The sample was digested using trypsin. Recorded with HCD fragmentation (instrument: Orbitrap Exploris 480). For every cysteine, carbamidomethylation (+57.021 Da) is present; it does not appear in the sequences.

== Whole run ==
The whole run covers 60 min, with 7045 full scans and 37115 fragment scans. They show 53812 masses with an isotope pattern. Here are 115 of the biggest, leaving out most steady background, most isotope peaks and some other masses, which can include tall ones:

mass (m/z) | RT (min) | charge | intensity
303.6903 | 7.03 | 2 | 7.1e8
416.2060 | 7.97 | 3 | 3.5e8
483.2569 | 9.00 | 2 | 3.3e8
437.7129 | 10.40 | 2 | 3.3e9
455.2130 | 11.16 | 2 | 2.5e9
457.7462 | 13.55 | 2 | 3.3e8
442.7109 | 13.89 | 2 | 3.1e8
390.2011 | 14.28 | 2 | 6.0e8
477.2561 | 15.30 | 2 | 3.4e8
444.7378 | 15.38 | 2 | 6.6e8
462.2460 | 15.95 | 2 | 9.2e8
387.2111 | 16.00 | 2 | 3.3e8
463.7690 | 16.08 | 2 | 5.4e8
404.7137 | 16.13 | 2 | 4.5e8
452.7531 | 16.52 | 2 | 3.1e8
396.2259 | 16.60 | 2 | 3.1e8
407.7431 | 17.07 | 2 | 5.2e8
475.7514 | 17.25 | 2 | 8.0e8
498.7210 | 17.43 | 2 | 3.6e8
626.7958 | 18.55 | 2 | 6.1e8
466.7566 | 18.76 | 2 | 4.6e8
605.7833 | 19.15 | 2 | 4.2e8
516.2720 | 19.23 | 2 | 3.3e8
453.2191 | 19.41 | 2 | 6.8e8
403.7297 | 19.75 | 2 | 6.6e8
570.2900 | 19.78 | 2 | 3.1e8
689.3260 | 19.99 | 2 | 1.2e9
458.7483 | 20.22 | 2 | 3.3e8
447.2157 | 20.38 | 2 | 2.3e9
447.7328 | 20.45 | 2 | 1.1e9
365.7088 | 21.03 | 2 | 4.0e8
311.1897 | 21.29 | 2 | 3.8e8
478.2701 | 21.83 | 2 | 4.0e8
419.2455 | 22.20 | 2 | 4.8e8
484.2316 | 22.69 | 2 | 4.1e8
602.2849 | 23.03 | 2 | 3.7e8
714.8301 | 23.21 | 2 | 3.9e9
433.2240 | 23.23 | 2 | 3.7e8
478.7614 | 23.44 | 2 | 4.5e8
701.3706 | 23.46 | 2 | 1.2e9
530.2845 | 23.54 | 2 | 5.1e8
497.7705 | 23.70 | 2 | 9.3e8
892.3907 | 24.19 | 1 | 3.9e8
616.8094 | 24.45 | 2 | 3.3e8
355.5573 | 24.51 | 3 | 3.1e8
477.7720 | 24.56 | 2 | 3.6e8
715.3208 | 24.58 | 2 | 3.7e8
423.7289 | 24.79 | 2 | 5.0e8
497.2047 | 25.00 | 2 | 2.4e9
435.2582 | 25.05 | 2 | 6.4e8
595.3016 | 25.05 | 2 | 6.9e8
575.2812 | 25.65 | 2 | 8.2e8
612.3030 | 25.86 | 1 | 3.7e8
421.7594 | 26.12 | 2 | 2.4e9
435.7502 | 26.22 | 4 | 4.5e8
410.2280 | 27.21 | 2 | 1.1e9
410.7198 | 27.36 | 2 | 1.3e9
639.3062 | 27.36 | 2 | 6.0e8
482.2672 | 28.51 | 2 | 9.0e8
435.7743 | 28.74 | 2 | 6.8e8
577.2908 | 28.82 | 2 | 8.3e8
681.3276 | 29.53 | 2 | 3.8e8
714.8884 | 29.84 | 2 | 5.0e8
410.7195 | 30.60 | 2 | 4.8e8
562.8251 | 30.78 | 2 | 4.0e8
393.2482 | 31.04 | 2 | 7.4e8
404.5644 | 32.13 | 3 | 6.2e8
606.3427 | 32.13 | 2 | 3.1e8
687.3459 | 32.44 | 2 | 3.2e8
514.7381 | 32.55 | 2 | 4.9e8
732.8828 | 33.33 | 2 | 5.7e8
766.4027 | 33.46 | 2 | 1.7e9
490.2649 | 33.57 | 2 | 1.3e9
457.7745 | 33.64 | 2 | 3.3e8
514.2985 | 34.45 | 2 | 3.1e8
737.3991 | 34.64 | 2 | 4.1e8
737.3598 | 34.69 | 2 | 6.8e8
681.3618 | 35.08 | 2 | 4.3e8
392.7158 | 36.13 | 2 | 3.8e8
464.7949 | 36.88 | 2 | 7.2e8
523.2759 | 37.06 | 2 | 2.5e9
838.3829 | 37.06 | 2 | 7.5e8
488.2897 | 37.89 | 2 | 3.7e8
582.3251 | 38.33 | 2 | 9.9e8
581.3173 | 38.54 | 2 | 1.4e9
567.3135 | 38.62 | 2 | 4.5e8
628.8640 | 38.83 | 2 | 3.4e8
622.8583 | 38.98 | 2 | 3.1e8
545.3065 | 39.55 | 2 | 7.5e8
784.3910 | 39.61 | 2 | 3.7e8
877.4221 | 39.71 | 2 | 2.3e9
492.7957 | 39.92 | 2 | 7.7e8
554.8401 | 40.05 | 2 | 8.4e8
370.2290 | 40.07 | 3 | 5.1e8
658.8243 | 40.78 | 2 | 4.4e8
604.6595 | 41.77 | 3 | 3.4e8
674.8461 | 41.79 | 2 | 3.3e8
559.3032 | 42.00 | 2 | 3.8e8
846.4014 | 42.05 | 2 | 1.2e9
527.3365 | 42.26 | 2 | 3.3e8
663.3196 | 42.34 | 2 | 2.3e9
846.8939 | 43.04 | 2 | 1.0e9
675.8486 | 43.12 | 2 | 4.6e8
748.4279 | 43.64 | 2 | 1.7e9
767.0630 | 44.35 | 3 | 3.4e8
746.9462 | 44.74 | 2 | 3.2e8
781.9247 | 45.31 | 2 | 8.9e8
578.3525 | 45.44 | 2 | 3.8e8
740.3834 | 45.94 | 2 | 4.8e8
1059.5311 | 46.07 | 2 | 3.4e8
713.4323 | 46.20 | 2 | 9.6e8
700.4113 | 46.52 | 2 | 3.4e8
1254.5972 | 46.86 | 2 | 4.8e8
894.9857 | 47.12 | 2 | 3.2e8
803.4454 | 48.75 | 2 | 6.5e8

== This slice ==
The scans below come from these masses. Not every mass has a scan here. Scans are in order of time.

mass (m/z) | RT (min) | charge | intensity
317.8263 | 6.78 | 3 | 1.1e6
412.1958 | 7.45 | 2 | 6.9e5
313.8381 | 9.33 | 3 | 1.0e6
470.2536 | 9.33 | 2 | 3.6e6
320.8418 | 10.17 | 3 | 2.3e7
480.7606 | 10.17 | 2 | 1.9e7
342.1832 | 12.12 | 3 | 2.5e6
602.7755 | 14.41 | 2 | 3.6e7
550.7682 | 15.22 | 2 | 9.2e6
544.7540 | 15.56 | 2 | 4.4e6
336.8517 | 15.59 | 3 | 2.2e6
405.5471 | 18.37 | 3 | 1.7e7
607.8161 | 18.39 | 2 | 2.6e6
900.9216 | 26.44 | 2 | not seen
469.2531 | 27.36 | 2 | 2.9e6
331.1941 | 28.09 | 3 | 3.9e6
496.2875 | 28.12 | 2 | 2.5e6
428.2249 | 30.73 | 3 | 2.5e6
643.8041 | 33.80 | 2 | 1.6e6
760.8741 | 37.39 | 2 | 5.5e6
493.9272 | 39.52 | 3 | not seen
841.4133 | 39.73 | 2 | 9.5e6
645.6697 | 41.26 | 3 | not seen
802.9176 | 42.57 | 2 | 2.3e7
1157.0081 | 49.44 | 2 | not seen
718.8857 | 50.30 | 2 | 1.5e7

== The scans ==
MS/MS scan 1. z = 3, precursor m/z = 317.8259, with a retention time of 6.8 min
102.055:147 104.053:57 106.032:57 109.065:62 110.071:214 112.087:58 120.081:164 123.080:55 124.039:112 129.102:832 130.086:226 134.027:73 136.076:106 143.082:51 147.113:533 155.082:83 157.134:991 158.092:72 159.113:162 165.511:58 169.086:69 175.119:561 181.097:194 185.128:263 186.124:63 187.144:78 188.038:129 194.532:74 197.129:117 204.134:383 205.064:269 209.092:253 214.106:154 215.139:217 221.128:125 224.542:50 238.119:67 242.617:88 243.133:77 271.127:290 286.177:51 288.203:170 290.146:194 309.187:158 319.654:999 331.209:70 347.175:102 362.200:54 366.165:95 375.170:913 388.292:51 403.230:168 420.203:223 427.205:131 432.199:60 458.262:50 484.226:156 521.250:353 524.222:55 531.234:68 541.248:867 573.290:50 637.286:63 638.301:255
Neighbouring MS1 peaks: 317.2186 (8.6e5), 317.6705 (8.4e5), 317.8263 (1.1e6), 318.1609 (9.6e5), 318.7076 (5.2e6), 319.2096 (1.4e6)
Rank 1: ALEPGGHDR
P(correct): 0.99
Explained peaks:
mz,ion
102.055,immonium E
110.071,immonium H
112.087,immonium R-17
155.082,internal PG
157.134,a2
158.092,y1-17
175.119,y1
185.128,b2
214.106,y3^2
215.139,internal LE-28
242.617,y4^2
243.133,internal LE
271.127,y5^2
286.177,a3
290.146,y2
319.654,y6^2
375.170,y7-18^2
427.205,y3
432.199,y8-17^2
484.226,y4
524.222,y5-17
541.248,y5
638.301,y6

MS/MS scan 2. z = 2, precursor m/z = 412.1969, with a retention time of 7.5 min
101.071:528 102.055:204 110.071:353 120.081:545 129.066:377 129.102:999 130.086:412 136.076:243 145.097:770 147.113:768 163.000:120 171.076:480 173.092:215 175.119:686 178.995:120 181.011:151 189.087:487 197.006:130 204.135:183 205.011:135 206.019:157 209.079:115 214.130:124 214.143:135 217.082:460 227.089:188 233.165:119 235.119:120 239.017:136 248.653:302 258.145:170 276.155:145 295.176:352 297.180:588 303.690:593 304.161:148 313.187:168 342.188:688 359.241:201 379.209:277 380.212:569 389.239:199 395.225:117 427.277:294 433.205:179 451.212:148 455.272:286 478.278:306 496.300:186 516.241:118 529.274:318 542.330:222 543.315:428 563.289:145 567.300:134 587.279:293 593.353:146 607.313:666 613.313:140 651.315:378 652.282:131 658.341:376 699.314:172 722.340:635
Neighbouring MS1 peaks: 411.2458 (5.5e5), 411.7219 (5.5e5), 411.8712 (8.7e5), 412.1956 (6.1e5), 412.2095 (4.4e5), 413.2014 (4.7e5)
Rank 1: TDAM(+15.99)LEK
P(correct): 0.99
Explained peaks:
mz,ion
102.055,immonium E
129.102,y1-18
130.086,y1-17
147.113,y1
189.087,a2
217.082,b2
258.145,y2-18
276.155,y2
304.161,y5^2
389.239,y3
543.315,y5-64
607.313,y5
658.341,y6-64
722.340,y6

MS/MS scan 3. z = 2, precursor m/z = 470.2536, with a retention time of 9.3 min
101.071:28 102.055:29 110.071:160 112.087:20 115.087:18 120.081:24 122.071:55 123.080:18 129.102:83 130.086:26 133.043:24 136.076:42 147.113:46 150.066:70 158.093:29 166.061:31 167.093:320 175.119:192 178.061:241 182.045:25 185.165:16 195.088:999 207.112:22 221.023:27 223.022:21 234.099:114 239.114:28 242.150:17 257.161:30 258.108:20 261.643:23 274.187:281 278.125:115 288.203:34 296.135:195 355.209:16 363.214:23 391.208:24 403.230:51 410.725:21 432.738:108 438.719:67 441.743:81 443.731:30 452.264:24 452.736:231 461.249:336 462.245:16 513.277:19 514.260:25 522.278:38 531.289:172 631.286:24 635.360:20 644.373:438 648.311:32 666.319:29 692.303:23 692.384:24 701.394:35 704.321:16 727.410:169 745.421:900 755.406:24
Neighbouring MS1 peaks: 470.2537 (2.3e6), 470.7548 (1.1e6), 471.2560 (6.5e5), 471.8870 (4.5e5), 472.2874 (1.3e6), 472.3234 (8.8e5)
Rank 1: GHTIQEVR
P(correct): 0.99
Explained peaks:
mz,ion
101.071,immonium Q
102.055,immonium E
110.071,immonium H
112.087,immonium R-17
158.093,y1-17
167.093,a2
175.119,y1
195.088,b2
239.114,internal HT
242.150,internal IQ
257.161,y2-17
258.108,internal QE
274.187,y2
278.125,b3-18
296.135,b3
391.208,b4-18
403.230,y3
432.738,y7-18^2
441.743,y7^2
461.249,parent-18^2
513.277,y4-18
514.260,y4-17
531.289,y4
644.373,y5
648.311,b6-18
666.319,b6
727.410,y6-18
745.421,y6

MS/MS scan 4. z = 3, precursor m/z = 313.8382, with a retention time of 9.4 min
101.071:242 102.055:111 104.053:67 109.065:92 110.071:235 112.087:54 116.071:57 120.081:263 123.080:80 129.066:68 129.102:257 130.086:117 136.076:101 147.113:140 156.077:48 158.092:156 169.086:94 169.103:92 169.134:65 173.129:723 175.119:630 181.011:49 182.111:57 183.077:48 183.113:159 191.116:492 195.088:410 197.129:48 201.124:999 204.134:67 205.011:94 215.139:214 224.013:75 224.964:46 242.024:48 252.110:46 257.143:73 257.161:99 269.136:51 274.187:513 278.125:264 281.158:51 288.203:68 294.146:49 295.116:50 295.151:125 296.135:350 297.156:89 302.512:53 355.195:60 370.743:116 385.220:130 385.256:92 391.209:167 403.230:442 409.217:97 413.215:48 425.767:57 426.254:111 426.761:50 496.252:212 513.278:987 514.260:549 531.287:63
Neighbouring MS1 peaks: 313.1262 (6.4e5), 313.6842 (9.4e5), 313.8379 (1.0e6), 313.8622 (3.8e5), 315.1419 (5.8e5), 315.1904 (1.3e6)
Same neutral mass as scan 3, in a different charge state and at about the same time. The peaks in common include that scan's b2, b3, y1, y2, y3 and y4.
Rank 1: GHTIQEVR
P(correct): 0.99
Explained peaks:
mz,ion
101.071,immonium Q
102.055,immonium E
110.071,immonium H
112.087,immonium R-17
158.092,y1-17
175.119,y1
195.088,b2
197.129,internal TI-18
215.139,internal TI
257.143,y4-18^2
257.161,y2-17
274.187,y2
278.125,b3-18
296.135,b3
385.220,y3-18
391.209,b4-18
403.230,y3
409.217,b4
513.278,y4-18
514.260,y4-17
531.287,y4

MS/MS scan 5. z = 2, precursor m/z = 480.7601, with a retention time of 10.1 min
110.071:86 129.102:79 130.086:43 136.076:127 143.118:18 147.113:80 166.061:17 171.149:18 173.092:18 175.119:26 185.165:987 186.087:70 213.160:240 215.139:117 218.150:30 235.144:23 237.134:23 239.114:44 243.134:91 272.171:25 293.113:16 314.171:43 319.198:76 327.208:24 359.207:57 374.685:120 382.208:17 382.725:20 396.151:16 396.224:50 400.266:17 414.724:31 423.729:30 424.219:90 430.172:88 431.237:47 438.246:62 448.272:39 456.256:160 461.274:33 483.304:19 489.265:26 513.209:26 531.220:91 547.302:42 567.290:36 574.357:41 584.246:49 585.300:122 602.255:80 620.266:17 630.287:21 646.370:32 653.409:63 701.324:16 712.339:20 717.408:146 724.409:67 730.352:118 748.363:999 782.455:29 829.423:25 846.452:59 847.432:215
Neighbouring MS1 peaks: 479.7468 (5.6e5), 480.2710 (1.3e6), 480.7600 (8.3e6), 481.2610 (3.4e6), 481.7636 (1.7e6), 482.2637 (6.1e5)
Rank 1: LVYEHTAK
P(correct): 0.99
Explained peaks:
mz,ion
110.071,immonium H
129.102,y1-18
130.086,y1-17
136.076,immonium Y
147.113,y1
173.092,internal TA
185.165,a2
213.160,b2
218.150,y2
239.114,internal HT
293.113,internal YE
319.198,y3
374.685,y6^2
424.219,y7^2
430.172,internal YEH
438.246,y4-18
456.256,y4
531.220,internal YEHT
567.290,y5-18
585.300,y5
730.352,y6-18
748.363,y6
829.423,y7-18
847.432,y7

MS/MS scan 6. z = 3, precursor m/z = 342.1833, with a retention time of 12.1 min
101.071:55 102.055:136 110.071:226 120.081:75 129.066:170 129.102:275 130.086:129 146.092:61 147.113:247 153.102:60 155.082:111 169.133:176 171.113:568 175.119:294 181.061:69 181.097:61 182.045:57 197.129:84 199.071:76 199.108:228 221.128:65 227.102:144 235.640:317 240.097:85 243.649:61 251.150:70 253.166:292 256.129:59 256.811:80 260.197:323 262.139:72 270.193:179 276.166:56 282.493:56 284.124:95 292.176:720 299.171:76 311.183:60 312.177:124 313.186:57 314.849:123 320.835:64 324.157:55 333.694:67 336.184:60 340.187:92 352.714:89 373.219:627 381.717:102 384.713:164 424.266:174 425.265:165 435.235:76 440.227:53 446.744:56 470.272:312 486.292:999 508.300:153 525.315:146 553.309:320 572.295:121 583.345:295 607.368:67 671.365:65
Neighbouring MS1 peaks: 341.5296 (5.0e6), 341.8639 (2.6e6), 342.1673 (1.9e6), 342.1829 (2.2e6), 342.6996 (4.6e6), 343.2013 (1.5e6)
Rank 1: QQPVM(+15.99)IHR
P(correct): 0.90
Explained peaks:
mz,ion
101.071,a1
110.071,immonium H
175.119,y1
240.097,b2-17
256.811,y6^3
312.177,y2
336.184,y5^2
352.714,y6-64^2
384.713,y6^2
425.265,y3
435.235,b4-18
440.227,y7-17^2
508.300,y4-64
572.295,y4
607.368,y5-64
671.365,y5
Probably co-isolated: LRPGEPPTR (3+), giving b2 270.193, y2 276.166, y3 373.219, b4 424.266, y4 470.272, b5 553.309

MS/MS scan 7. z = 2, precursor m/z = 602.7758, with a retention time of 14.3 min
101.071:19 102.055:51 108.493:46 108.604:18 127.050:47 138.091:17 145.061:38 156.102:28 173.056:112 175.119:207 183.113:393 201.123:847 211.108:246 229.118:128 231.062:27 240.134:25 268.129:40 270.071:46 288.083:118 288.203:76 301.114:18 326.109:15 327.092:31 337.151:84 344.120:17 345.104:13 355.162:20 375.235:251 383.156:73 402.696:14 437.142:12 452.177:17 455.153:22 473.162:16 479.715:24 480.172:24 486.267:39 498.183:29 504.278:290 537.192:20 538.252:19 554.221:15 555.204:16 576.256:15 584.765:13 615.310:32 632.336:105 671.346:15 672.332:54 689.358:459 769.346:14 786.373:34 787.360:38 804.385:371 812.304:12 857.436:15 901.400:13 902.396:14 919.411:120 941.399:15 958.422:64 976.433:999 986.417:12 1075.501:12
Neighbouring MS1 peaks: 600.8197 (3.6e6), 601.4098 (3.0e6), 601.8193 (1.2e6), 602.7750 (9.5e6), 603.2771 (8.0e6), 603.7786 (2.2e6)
Rank 1: EVGDDGQESIR
P(correct): 0.99
Explained peaks:
mz,ion
101.071,immonium Q
102.055,a1
145.061,internal GD-28
173.056,internal GD
175.119,y1
201.123,a2
211.108,b2-18
229.118,b2
231.062,internal DD
268.129,b3-18
288.083,internal GDD
288.203,y2
301.114,internal DGQ
345.104,internal GDDG
375.235,y3
383.156,b4-18
402.696,y7^2
479.715,y9-18^2
486.267,y4-18
498.183,b5-18
504.278,y4
538.252,y10^2
555.204,b6-18
615.310,y5-17
632.336,y5
671.346,y6-18
672.332,y6-17
689.358,y6
786.373,y7-18
787.360,y7-17
804.385,y7
812.304,b8-18
901.400,y8-18
902.396,y8-18 13C
919.411,y8
958.422,y9-18
976.433,y9
1075.501,y10

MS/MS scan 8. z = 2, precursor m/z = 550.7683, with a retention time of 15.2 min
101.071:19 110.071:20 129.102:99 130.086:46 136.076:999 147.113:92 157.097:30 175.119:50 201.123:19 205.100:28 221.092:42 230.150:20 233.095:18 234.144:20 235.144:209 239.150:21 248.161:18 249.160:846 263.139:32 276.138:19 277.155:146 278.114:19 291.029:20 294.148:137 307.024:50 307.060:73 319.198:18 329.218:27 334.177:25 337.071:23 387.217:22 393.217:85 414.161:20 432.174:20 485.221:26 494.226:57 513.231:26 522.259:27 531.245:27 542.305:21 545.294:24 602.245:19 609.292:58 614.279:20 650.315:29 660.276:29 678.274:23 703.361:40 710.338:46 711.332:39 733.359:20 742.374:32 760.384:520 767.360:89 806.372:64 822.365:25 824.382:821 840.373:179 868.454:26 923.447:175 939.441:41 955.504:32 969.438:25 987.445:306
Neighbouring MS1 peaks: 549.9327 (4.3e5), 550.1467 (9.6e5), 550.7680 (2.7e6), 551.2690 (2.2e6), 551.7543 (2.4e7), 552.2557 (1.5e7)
Rank 1: IYGGTSEVM(+15.99)K
P(correct): 0.99
Explained peaks:
mz,ion
129.102,y1-18
130.086,y1-17
136.076,immonium Y
147.113,y1
221.092,internal YG
230.150,y2-64
249.160,a2
276.138,y2-18
277.155,b2
278.114,internal YGG
294.148,y2
329.218,y3-64
334.177,b3
393.217,y3
485.221,y9-18^2
494.226,y9^2
522.259,y4
545.294,y5-64
609.292,y5
703.361,y7-64
710.338,y6
760.384,y8-64
767.360,y7
806.372,y8-18
824.382,y8
923.447,y9-64
969.438,y9-18
987.445,y9

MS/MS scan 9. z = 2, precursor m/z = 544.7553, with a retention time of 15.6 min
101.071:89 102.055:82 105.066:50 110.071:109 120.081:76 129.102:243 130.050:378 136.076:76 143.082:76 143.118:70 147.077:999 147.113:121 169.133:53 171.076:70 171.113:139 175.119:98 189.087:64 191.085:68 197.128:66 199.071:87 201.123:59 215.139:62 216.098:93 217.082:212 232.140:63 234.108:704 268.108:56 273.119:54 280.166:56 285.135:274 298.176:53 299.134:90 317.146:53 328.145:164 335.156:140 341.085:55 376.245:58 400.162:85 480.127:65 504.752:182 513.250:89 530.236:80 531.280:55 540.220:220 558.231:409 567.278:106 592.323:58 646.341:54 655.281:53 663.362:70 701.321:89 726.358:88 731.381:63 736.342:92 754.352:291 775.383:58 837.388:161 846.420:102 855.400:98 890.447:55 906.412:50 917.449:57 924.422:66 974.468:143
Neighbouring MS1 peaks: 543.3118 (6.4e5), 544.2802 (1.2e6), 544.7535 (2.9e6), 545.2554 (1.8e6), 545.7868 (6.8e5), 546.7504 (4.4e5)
Rank 1: FHDGTPVTSQ
P(correct): 0.99
Explained peaks:
mz,ion
101.071,immonium Q
110.071,immonium H
120.081,immonium F
130.050,y1-17
147.077,y1
169.133,internal PV-28
171.076,internal TS-18
189.087,internal TS
197.128,internal PV
201.123,internal VT
216.098,y2-18
217.082,y2-17
234.108,y2
280.166,internal TPV-18
285.135,b2
298.176,internal TPV
317.146,y3-18
328.145,b6^2
335.156,y3
400.162,b3
530.236,a5
531.280,y5
540.220,b5-18
558.231,b5
655.281,b6
726.358,a7
736.342,b7-18
754.352,b7
837.388,b8-18
855.400,b8
924.422,b9-18

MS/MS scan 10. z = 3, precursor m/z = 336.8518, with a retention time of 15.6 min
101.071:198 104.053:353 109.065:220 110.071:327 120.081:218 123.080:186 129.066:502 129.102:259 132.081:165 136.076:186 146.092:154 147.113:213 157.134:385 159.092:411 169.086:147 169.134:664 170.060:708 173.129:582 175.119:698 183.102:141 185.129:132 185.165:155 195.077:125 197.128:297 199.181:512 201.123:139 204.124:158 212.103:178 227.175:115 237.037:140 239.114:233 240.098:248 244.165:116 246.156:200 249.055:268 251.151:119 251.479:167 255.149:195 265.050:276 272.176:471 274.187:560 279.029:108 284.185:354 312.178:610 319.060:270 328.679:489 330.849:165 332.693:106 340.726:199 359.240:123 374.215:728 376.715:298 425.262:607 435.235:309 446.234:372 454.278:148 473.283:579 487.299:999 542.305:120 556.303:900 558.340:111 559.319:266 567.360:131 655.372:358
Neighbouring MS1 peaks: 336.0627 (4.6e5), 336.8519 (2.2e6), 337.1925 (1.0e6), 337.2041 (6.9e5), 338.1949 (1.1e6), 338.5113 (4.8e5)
Compared with scan 6, this peptide measures about 15.99 Da lighter. Shared peaks include that scan's y1, y2 and y3. Shifted by that mass, divided by the ion's charge: scan 6's y4 to 556.303, y5 to 655.372, y6^2 to 376.715, y6^3 to 251.479.
Rank 1: QQPVMIHR
P(correct): 0.99
Explained peaks:
mz,ion
101.071,a1
104.053,immonium M
110.071,immonium H
175.119,y1
239.114,b2-18
240.098,b2-17
251.479,y6^3
312.178,y2
330.849,parent-18^3
376.715,y6^2
425.262,y3
435.235,b4-18
556.303,y4
655.372,y5

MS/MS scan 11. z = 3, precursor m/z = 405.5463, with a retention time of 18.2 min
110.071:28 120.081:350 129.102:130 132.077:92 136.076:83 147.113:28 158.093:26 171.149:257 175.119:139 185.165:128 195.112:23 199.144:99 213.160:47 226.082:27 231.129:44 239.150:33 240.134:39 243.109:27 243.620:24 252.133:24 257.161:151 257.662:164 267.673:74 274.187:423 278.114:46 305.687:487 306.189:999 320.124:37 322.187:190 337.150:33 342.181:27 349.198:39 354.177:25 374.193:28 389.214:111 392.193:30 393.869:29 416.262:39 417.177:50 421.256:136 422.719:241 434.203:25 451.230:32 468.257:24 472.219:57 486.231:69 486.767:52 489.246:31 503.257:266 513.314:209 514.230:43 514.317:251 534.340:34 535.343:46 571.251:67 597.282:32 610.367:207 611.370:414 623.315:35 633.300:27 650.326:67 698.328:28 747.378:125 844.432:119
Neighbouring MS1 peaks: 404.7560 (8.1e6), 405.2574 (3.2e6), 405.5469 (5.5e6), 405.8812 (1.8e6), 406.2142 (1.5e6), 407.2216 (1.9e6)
Rank 1: NQKPPFNDVR
P(correct): 0.99
Explained peaks:
mz,ion
120.081,immonium F
158.093,y1-17
175.119,y1
195.112,y3^2
226.082,b2-17
243.109,b2
243.620,y4-17^2
252.133,y4^2
257.161,y2-17
274.187,y2
342.181,internal PPF
354.177,b3-17
374.193,y6^2
389.214,y3
422.719,y7^2
451.230,b4-17
468.257,b4
486.231,y4-17
486.767,y8^2
503.257,y4
571.251,internal PPFND
633.300,y5-17
650.326,y5
747.378,y6
844.432,y7

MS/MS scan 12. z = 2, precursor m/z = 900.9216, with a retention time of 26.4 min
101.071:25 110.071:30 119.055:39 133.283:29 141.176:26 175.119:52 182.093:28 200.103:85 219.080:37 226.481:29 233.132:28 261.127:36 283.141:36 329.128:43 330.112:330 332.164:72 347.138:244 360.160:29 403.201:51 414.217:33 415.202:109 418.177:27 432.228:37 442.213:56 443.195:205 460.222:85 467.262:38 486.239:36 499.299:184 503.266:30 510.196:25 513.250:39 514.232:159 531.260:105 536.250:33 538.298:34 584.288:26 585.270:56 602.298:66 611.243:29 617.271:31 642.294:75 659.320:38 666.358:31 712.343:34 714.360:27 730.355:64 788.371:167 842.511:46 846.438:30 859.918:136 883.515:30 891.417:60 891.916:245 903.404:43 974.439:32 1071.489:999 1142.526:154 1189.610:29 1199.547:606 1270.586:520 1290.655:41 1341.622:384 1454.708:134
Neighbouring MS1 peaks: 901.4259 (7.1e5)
Rank 1: QAM(+15.99)IAAGAPADCEPQVR
P(correct): 0.99
Explained peaks:
mz,ion
101.071,a1
175.119,y1
182.093,b2-18
200.103,b2
219.080,internal AM(+15.99)
233.132,internal M(+15.99)I-28
261.127,internal M(+15.99)I
283.141,b3-64
329.128,b3-18
330.112,b3-17
332.164,internal AM(+15.99)I
347.138,b3
403.201,internal AM(+15.99)IA
432.228,a4
442.213,b4-18
443.195,b4-17
460.222,b4
467.262,b5-64
499.299,y4
503.266,a5
513.250,b5-18
514.232,b5-17
531.260,b5
536.250,y9^2
538.298,b6-64
584.288,b6-18
585.270,b6-17
602.298,b6
642.294,b7-17
659.320,b7
666.358,b8-64
712.343,b8-18
730.355,b8
788.371,y6
891.916,parent-18^2
903.404,y7
974.439,y8
1071.489,y9
1142.526,y10
1199.547,y11
1270.586,y12
1341.622,y13
1454.708,y14

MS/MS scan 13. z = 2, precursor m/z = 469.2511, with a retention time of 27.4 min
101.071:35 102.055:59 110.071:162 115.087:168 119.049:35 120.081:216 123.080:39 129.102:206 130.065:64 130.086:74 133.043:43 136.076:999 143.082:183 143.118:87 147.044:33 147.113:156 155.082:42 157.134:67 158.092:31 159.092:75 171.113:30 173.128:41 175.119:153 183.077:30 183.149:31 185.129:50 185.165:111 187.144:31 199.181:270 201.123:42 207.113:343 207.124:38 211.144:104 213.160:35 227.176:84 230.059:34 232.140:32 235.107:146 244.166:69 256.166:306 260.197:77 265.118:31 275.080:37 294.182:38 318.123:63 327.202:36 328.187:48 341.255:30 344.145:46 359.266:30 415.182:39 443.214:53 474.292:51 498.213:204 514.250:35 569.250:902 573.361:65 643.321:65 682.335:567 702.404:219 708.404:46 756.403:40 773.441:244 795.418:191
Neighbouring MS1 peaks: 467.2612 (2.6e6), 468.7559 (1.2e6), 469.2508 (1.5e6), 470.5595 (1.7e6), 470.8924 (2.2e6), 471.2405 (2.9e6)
Rank 1: AALIAYCR
P(correct): 0.99
Explained peaks:
mz,ion
115.087,a2
133.043,immonium C(cam)
136.076,immonium Y
143.082,b2
157.134,internal AL-28
158.092,y1-17
175.119,y1
185.129,internal AL
199.181,internal LI-28
207.113,internal AY-28
227.176,internal LI
235.107,internal AY
256.166,b3
318.123,y2-17
498.213,y3
569.250,y4
682.335,y5
795.418,y6

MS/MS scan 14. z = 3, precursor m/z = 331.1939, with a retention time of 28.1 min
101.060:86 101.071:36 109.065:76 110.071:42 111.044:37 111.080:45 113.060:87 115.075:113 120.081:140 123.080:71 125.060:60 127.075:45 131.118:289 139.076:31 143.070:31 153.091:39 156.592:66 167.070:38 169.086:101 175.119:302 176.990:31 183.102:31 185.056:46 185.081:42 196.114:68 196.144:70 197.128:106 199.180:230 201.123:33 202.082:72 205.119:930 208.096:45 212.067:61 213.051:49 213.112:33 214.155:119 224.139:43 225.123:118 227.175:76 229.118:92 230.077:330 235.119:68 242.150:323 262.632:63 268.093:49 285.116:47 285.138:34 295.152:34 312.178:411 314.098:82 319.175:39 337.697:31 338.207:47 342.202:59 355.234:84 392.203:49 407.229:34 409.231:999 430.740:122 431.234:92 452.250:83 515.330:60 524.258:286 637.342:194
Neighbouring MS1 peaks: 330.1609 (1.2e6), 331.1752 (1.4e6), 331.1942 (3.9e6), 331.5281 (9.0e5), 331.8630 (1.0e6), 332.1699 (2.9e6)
Rank 1: LQLLDPHR
P(correct): 0.99
Explained peaks:
mz,ion
101.071,immonium Q
110.071,immonium H
156.592,y2^2
175.119,y1
199.180,internal LL-28
201.123,internal LD-28
205.119,y3^2
214.155,a2
224.139,b2-18
225.123,b2-17
227.175,internal LL
229.118,internal LD
235.119,internal PH
242.150,b2
262.632,y4^2
295.152,y2-17
312.178,y2
319.175,y5^2
338.207,b3-17
342.202,internal LLD
355.234,b3
392.203,y3-17
409.231,y3
430.740,y7-18^2
431.234,y7-17^2
524.258,y4
637.342,y5

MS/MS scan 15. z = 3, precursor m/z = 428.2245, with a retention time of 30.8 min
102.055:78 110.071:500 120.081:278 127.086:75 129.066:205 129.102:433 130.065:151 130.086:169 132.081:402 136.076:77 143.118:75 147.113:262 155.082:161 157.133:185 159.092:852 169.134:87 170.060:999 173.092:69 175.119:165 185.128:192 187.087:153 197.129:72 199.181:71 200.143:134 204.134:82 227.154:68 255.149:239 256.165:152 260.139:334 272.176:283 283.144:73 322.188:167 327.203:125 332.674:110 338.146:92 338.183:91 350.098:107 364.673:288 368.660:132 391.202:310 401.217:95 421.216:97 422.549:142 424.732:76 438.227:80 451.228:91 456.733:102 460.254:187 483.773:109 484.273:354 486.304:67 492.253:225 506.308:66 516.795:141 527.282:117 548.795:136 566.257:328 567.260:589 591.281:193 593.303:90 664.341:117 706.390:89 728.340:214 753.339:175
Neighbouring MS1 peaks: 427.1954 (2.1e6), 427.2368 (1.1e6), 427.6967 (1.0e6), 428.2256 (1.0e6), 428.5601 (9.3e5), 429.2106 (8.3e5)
Rank 1: WLAAIHAEPM(+15.99)K
P(correct): 0.99
Explained peaks:
mz,ion
102.055,immonium E
110.071,immonium H
129.102,y1-18
130.086,y1-17
147.113,y1
159.092,immonium W
256.165,internal LAA
272.176,a2
322.188,internal AIH
327.203,y3-64
332.674,y6-64^2
338.146,internal HAE
364.673,y6^2
391.202,y3
421.216,y7^2
422.549,parent-17^3
424.732,y8-64^2
451.228,internal IHAE
456.733,y8^2
460.254,y9-64^2
492.253,y9^2
516.795,y10-64^2
527.282,y5-64
548.795,y10^2
591.281,y5
664.341,y6-64
728.340,y6

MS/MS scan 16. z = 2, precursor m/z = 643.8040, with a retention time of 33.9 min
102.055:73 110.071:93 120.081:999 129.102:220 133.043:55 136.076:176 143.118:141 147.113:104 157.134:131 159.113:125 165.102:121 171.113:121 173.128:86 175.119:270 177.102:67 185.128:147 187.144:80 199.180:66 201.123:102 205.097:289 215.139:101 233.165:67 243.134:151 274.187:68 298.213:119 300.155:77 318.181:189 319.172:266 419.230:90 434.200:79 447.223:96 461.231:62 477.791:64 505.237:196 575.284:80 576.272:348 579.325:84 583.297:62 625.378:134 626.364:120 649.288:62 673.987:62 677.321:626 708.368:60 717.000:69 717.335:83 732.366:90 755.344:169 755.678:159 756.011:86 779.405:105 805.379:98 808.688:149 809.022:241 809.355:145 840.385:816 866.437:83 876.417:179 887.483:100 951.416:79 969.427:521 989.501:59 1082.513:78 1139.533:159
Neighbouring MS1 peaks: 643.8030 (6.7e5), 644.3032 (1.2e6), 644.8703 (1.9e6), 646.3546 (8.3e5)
Rank 1: FGLEYTAADGSR
P(correct): 0.99
Explained peaks:
mz,ion
102.055,immonium E
120.081,immonium F
136.076,immonium Y
143.118,internal GL-28
171.113,internal GL
175.119,y1
177.102,a2
205.097,b2
215.139,internal LE-28
243.134,internal LE
300.155,internal GLE
318.181,b3
319.172,y3
419.230,a4
434.200,y4
447.223,b4
505.237,y5
576.272,y6
677.321,y7
840.385,y8
951.416,y9-18
969.427,y9
1082.513,y10
1139.533,y11

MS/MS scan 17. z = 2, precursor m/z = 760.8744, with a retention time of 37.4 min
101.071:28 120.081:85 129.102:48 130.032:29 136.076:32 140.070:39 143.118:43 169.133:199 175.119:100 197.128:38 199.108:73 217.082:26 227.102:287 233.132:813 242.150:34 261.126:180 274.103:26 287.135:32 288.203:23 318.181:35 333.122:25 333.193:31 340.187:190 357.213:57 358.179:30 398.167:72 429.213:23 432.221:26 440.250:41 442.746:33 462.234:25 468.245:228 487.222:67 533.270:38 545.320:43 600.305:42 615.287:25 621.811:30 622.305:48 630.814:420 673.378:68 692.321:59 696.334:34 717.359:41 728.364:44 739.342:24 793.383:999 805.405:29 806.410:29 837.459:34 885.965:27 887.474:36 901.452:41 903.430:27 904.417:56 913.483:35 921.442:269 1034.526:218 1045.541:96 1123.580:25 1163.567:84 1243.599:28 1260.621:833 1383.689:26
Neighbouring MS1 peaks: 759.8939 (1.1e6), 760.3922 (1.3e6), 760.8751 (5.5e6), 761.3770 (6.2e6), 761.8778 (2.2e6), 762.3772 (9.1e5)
Rank 1: M(+15.99)LPELQPYTQER
P(correct): 0.99
Explained peaks:
mz,ion
101.071,immonium Q
136.076,immonium Y
175.119,y1
197.128,b2-64
199.108,internal PE-28
227.102,internal PE
233.132,a2
242.150,internal LQ
261.126,b2
287.135,y2-17
340.187,internal LPE
358.179,b3
432.221,y3
468.245,internal PELQ
487.222,b4
533.270,y4
600.305,b5
621.811,y10-18^2
622.305,y10-17^2
630.814,y10^2
696.334,y5
728.364,b6
793.383,y6
903.430,y7-18
904.417,y7-17
921.442,y7
1034.526,y8
1163.567,y9
1243.599,y10-17
1260.621,y10

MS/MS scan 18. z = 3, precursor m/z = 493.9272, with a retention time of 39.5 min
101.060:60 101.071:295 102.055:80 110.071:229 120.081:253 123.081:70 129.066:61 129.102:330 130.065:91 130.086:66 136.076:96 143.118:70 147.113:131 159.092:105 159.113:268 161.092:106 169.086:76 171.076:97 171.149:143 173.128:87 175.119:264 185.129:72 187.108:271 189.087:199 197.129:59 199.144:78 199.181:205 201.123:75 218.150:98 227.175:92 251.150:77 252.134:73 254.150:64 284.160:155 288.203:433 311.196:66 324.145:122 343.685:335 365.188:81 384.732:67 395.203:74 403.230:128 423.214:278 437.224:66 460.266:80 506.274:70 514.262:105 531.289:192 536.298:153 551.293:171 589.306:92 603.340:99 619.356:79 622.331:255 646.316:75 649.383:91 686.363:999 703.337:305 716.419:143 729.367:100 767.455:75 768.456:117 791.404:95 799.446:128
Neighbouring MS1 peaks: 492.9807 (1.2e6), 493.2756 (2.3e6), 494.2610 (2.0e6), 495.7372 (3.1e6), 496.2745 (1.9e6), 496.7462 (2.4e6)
Rank 1: VWHILQGDQDLR
P(correct): 0.99
Explained peaks:
mz,ion
101.071,immonium Q
110.071,immonium H
159.092,immonium W
175.119,y1
288.203,y2
403.230,y3
423.214,b3
514.262,y4-17
531.289,y4
536.298,b4
589.306,y10-17^2
646.316,y5
649.383,b5
703.337,y6

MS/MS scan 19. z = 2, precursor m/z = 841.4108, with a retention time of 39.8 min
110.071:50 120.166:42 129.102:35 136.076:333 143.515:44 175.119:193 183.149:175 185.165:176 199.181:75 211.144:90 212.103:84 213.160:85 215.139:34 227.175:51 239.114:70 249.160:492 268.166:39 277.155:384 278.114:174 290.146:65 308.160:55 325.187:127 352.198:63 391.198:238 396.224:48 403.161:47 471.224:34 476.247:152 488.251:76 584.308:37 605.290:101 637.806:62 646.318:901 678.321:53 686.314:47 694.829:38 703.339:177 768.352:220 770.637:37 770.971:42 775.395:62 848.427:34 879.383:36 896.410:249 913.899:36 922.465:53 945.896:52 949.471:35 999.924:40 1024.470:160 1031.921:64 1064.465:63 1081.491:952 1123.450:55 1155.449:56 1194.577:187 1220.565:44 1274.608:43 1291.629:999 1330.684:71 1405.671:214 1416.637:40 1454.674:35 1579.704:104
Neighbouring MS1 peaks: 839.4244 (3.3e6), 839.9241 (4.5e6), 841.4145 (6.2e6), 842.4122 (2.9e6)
Rank 1: IYNPLGQQYESVDR
P(correct): 0.99
Explained peaks:
mz,ion
136.076,immonium Y
175.119,y1
183.149,internal PL-28
211.144,internal PL
212.103,internal NP
249.160,a2
268.166,internal PLG
277.155,b2
278.114,internal YN
290.146,y2
325.187,internal NPL
391.198,b3
396.224,internal PLGQ
471.224,b4-17
476.247,y4
488.251,b4
584.308,b5-17
605.290,y5
637.806,y11-17^2
646.318,y11^2
694.829,y12-17^2
703.339,y12^2
768.352,y6
879.383,y7-17
896.410,y7
1024.470,y8
1064.465,y9-17
1081.491,y9
1194.577,y10
1274.608,y11-17
1291.629,y11
1405.671,y12

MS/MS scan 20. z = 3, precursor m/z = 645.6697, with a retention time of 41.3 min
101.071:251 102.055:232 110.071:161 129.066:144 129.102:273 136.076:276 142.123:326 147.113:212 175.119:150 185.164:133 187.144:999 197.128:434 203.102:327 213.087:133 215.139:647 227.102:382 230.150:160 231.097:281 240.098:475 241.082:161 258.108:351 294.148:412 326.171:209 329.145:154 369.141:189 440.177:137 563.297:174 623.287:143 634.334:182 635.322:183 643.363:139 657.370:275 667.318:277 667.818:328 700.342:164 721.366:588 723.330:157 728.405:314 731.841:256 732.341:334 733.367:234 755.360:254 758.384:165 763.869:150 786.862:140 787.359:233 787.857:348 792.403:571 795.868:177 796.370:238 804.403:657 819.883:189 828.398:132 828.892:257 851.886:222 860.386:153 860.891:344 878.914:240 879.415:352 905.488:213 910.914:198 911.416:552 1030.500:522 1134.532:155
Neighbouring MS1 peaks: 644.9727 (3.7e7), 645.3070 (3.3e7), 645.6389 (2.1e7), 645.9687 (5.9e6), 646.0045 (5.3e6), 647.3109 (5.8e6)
Rank 1: FTHLAYAPEIASAM(+15.99)LQR
P(correct): 0.90
Explained peaks:
mz,ion
101.071,immonium Q
102.055,immonium E
110.071,immonium H
136.076,immonium Y
175.119,y1
563.297,y4
634.334,y5
657.370,y6-64
721.366,y6
728.405,y7-64
733.367,b6
792.403,y7
804.403,b7
905.488,y8
1030.500,b9

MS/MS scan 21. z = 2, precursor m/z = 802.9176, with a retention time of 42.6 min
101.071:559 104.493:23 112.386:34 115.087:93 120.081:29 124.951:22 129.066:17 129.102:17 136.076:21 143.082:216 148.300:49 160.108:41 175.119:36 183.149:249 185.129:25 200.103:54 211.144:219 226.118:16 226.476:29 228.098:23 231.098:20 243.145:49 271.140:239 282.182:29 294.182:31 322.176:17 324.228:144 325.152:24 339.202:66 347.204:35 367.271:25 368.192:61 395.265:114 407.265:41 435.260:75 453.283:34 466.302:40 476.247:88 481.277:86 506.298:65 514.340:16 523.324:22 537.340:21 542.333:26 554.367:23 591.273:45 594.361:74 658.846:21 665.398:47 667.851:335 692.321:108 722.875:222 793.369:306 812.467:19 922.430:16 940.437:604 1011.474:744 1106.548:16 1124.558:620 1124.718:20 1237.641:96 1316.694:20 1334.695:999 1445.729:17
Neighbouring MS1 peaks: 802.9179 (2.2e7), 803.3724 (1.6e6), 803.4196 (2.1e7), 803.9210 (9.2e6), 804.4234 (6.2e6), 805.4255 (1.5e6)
Rank 1: AAQPILAFTTDEATR
P(correct): 0.99
Explained peaks:
mz,ion
101.071,immonium Q
115.087,a2
120.081,immonium F
143.082,b2
175.119,y1
183.149,internal PI-28
185.129,internal LA
200.103,internal AQ
211.144,internal PI
226.118,internal QP
243.145,a3
271.140,b3
324.228,internal PIL
339.202,internal QPI
347.204,y3
368.192,b4
395.265,internal PILA
453.283,a5
476.247,y4
481.277,b5
542.333,internal PILAF
591.273,y5
594.361,b6
658.846,y12-18^2
665.398,b7
667.851,y12^2
692.321,y6
722.875,y13-18^2
793.369,y7
812.467,b8
922.430,y8-18
940.437,y8
1011.474,y9
1106.548,y10-18
1124.558,y10
1237.641,y11
1316.694,y12-18
1334.695,y12
1445.729,y13-17

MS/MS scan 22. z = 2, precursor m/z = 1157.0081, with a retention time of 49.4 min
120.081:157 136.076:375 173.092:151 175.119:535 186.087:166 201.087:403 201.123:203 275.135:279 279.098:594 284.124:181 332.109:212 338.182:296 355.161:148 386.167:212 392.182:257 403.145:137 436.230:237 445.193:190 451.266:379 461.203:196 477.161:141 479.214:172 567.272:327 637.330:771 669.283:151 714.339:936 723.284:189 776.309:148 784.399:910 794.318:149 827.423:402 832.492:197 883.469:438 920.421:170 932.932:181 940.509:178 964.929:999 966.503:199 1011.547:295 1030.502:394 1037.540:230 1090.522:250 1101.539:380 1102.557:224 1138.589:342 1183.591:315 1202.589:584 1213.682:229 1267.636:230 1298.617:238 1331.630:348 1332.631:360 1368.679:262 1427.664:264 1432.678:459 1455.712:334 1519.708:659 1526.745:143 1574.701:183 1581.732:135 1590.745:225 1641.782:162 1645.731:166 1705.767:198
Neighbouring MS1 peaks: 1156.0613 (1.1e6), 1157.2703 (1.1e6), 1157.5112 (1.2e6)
Rank 1: YDLSEDASTETAM(+15.99)VFGELYR
P(correct): 0.90
Explained peaks:
mz,ion
120.081,immonium F
136.076,immonium Y
173.092,internal TA
175.119,y1
201.123,internal LS
279.098,b2
332.109,internal SED
338.182,y2
392.182,b3
403.145,internal SEDA
445.193,internal DLSE
451.266,y3
461.203,b4-18
479.214,b4
637.330,y5
723.284,b6
776.309,b7-18
784.399,y6
794.318,b7
883.469,y7
966.503,y8-64
1030.502,y8
1037.540,y9-64
1101.539,y9
1138.589,y10-64
1202.589,y10
1267.636,y11-64
1331.630,y11
1332.631,y11 13C
1368.679,y12-64
1432.678,y12
1455.712,y13-64
1519.708,y13
1526.745,y14-64
1590.745,y14
1641.782,y15-64
1705.767,y15

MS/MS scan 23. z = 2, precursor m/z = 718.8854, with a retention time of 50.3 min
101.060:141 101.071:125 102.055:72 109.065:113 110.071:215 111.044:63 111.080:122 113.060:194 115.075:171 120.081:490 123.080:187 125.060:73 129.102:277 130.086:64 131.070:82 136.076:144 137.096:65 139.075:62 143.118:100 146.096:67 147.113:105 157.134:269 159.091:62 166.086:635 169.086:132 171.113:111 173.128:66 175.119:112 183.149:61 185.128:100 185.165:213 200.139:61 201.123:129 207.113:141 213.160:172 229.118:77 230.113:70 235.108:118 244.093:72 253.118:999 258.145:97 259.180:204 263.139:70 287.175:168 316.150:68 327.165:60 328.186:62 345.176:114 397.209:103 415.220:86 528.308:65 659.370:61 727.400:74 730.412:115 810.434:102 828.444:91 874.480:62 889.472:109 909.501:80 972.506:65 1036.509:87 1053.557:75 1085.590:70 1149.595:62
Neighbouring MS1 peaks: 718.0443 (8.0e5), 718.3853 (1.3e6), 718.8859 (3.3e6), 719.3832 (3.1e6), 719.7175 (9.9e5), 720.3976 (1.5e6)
Rank 1: VLDSIAQTVSGISF
P(correct): 0.99
Explained peaks:
mz,ion
101.071,immonium Q
120.081,immonium F
166.086,y1
185.165,a2
213.160,b2
235.108,y2-18
253.118,y2
258.145,internal SGI
316.150,internal LDS
328.186,b3
345.176,internal TVSG
397.209,b4-18
415.220,b4
528.308,b5
727.400,b7
810.434,b8-18
828.444,b8
909.501,b9-18
1053.557,b11-18

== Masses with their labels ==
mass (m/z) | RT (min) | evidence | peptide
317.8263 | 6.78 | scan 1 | ALEPGGHDR
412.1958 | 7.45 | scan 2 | TDAM(+15.99)LEK
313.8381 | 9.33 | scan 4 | GHTIQEVR
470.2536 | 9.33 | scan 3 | GHTIQEVR
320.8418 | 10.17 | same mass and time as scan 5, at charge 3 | LVYEHTAK
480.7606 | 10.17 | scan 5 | LVYEHTAK
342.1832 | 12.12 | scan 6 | QQPVM(+15.99)IHR
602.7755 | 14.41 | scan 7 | EVGDDGQESIR
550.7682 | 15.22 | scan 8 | IYGGTSEVM(+15.99)K
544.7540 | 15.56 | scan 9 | FHDGTPVTSQ
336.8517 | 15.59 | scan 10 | QQPVMIHR
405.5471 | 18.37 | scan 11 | NQKPPFNDVR
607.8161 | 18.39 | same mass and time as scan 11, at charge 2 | NQKPPFNDVR
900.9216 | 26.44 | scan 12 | QAM(+15.99)IAAGAPADCEPQVR
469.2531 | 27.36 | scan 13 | AALIAYCR
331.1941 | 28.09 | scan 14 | LQLLDPHR
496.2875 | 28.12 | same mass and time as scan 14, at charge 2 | LQLLDPHR
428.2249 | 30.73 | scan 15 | WLAAIHAEPM(+15.99)K
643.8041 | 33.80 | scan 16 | FGLEYTAADGSR
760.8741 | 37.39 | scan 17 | M(+15.99)LPELQPYTQER
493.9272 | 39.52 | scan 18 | VWHILQGDQDLR
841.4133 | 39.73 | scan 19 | IYNPLGQQYESVDR
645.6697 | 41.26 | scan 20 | FTHLAYAPEIASAM(+15.99)LQR
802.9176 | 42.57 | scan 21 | AAQPILAFTTDEATR
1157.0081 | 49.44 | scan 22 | YDLSEDASTETAM(+15.99)VFGELYR
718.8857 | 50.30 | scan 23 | VLDSIAQTVSGISF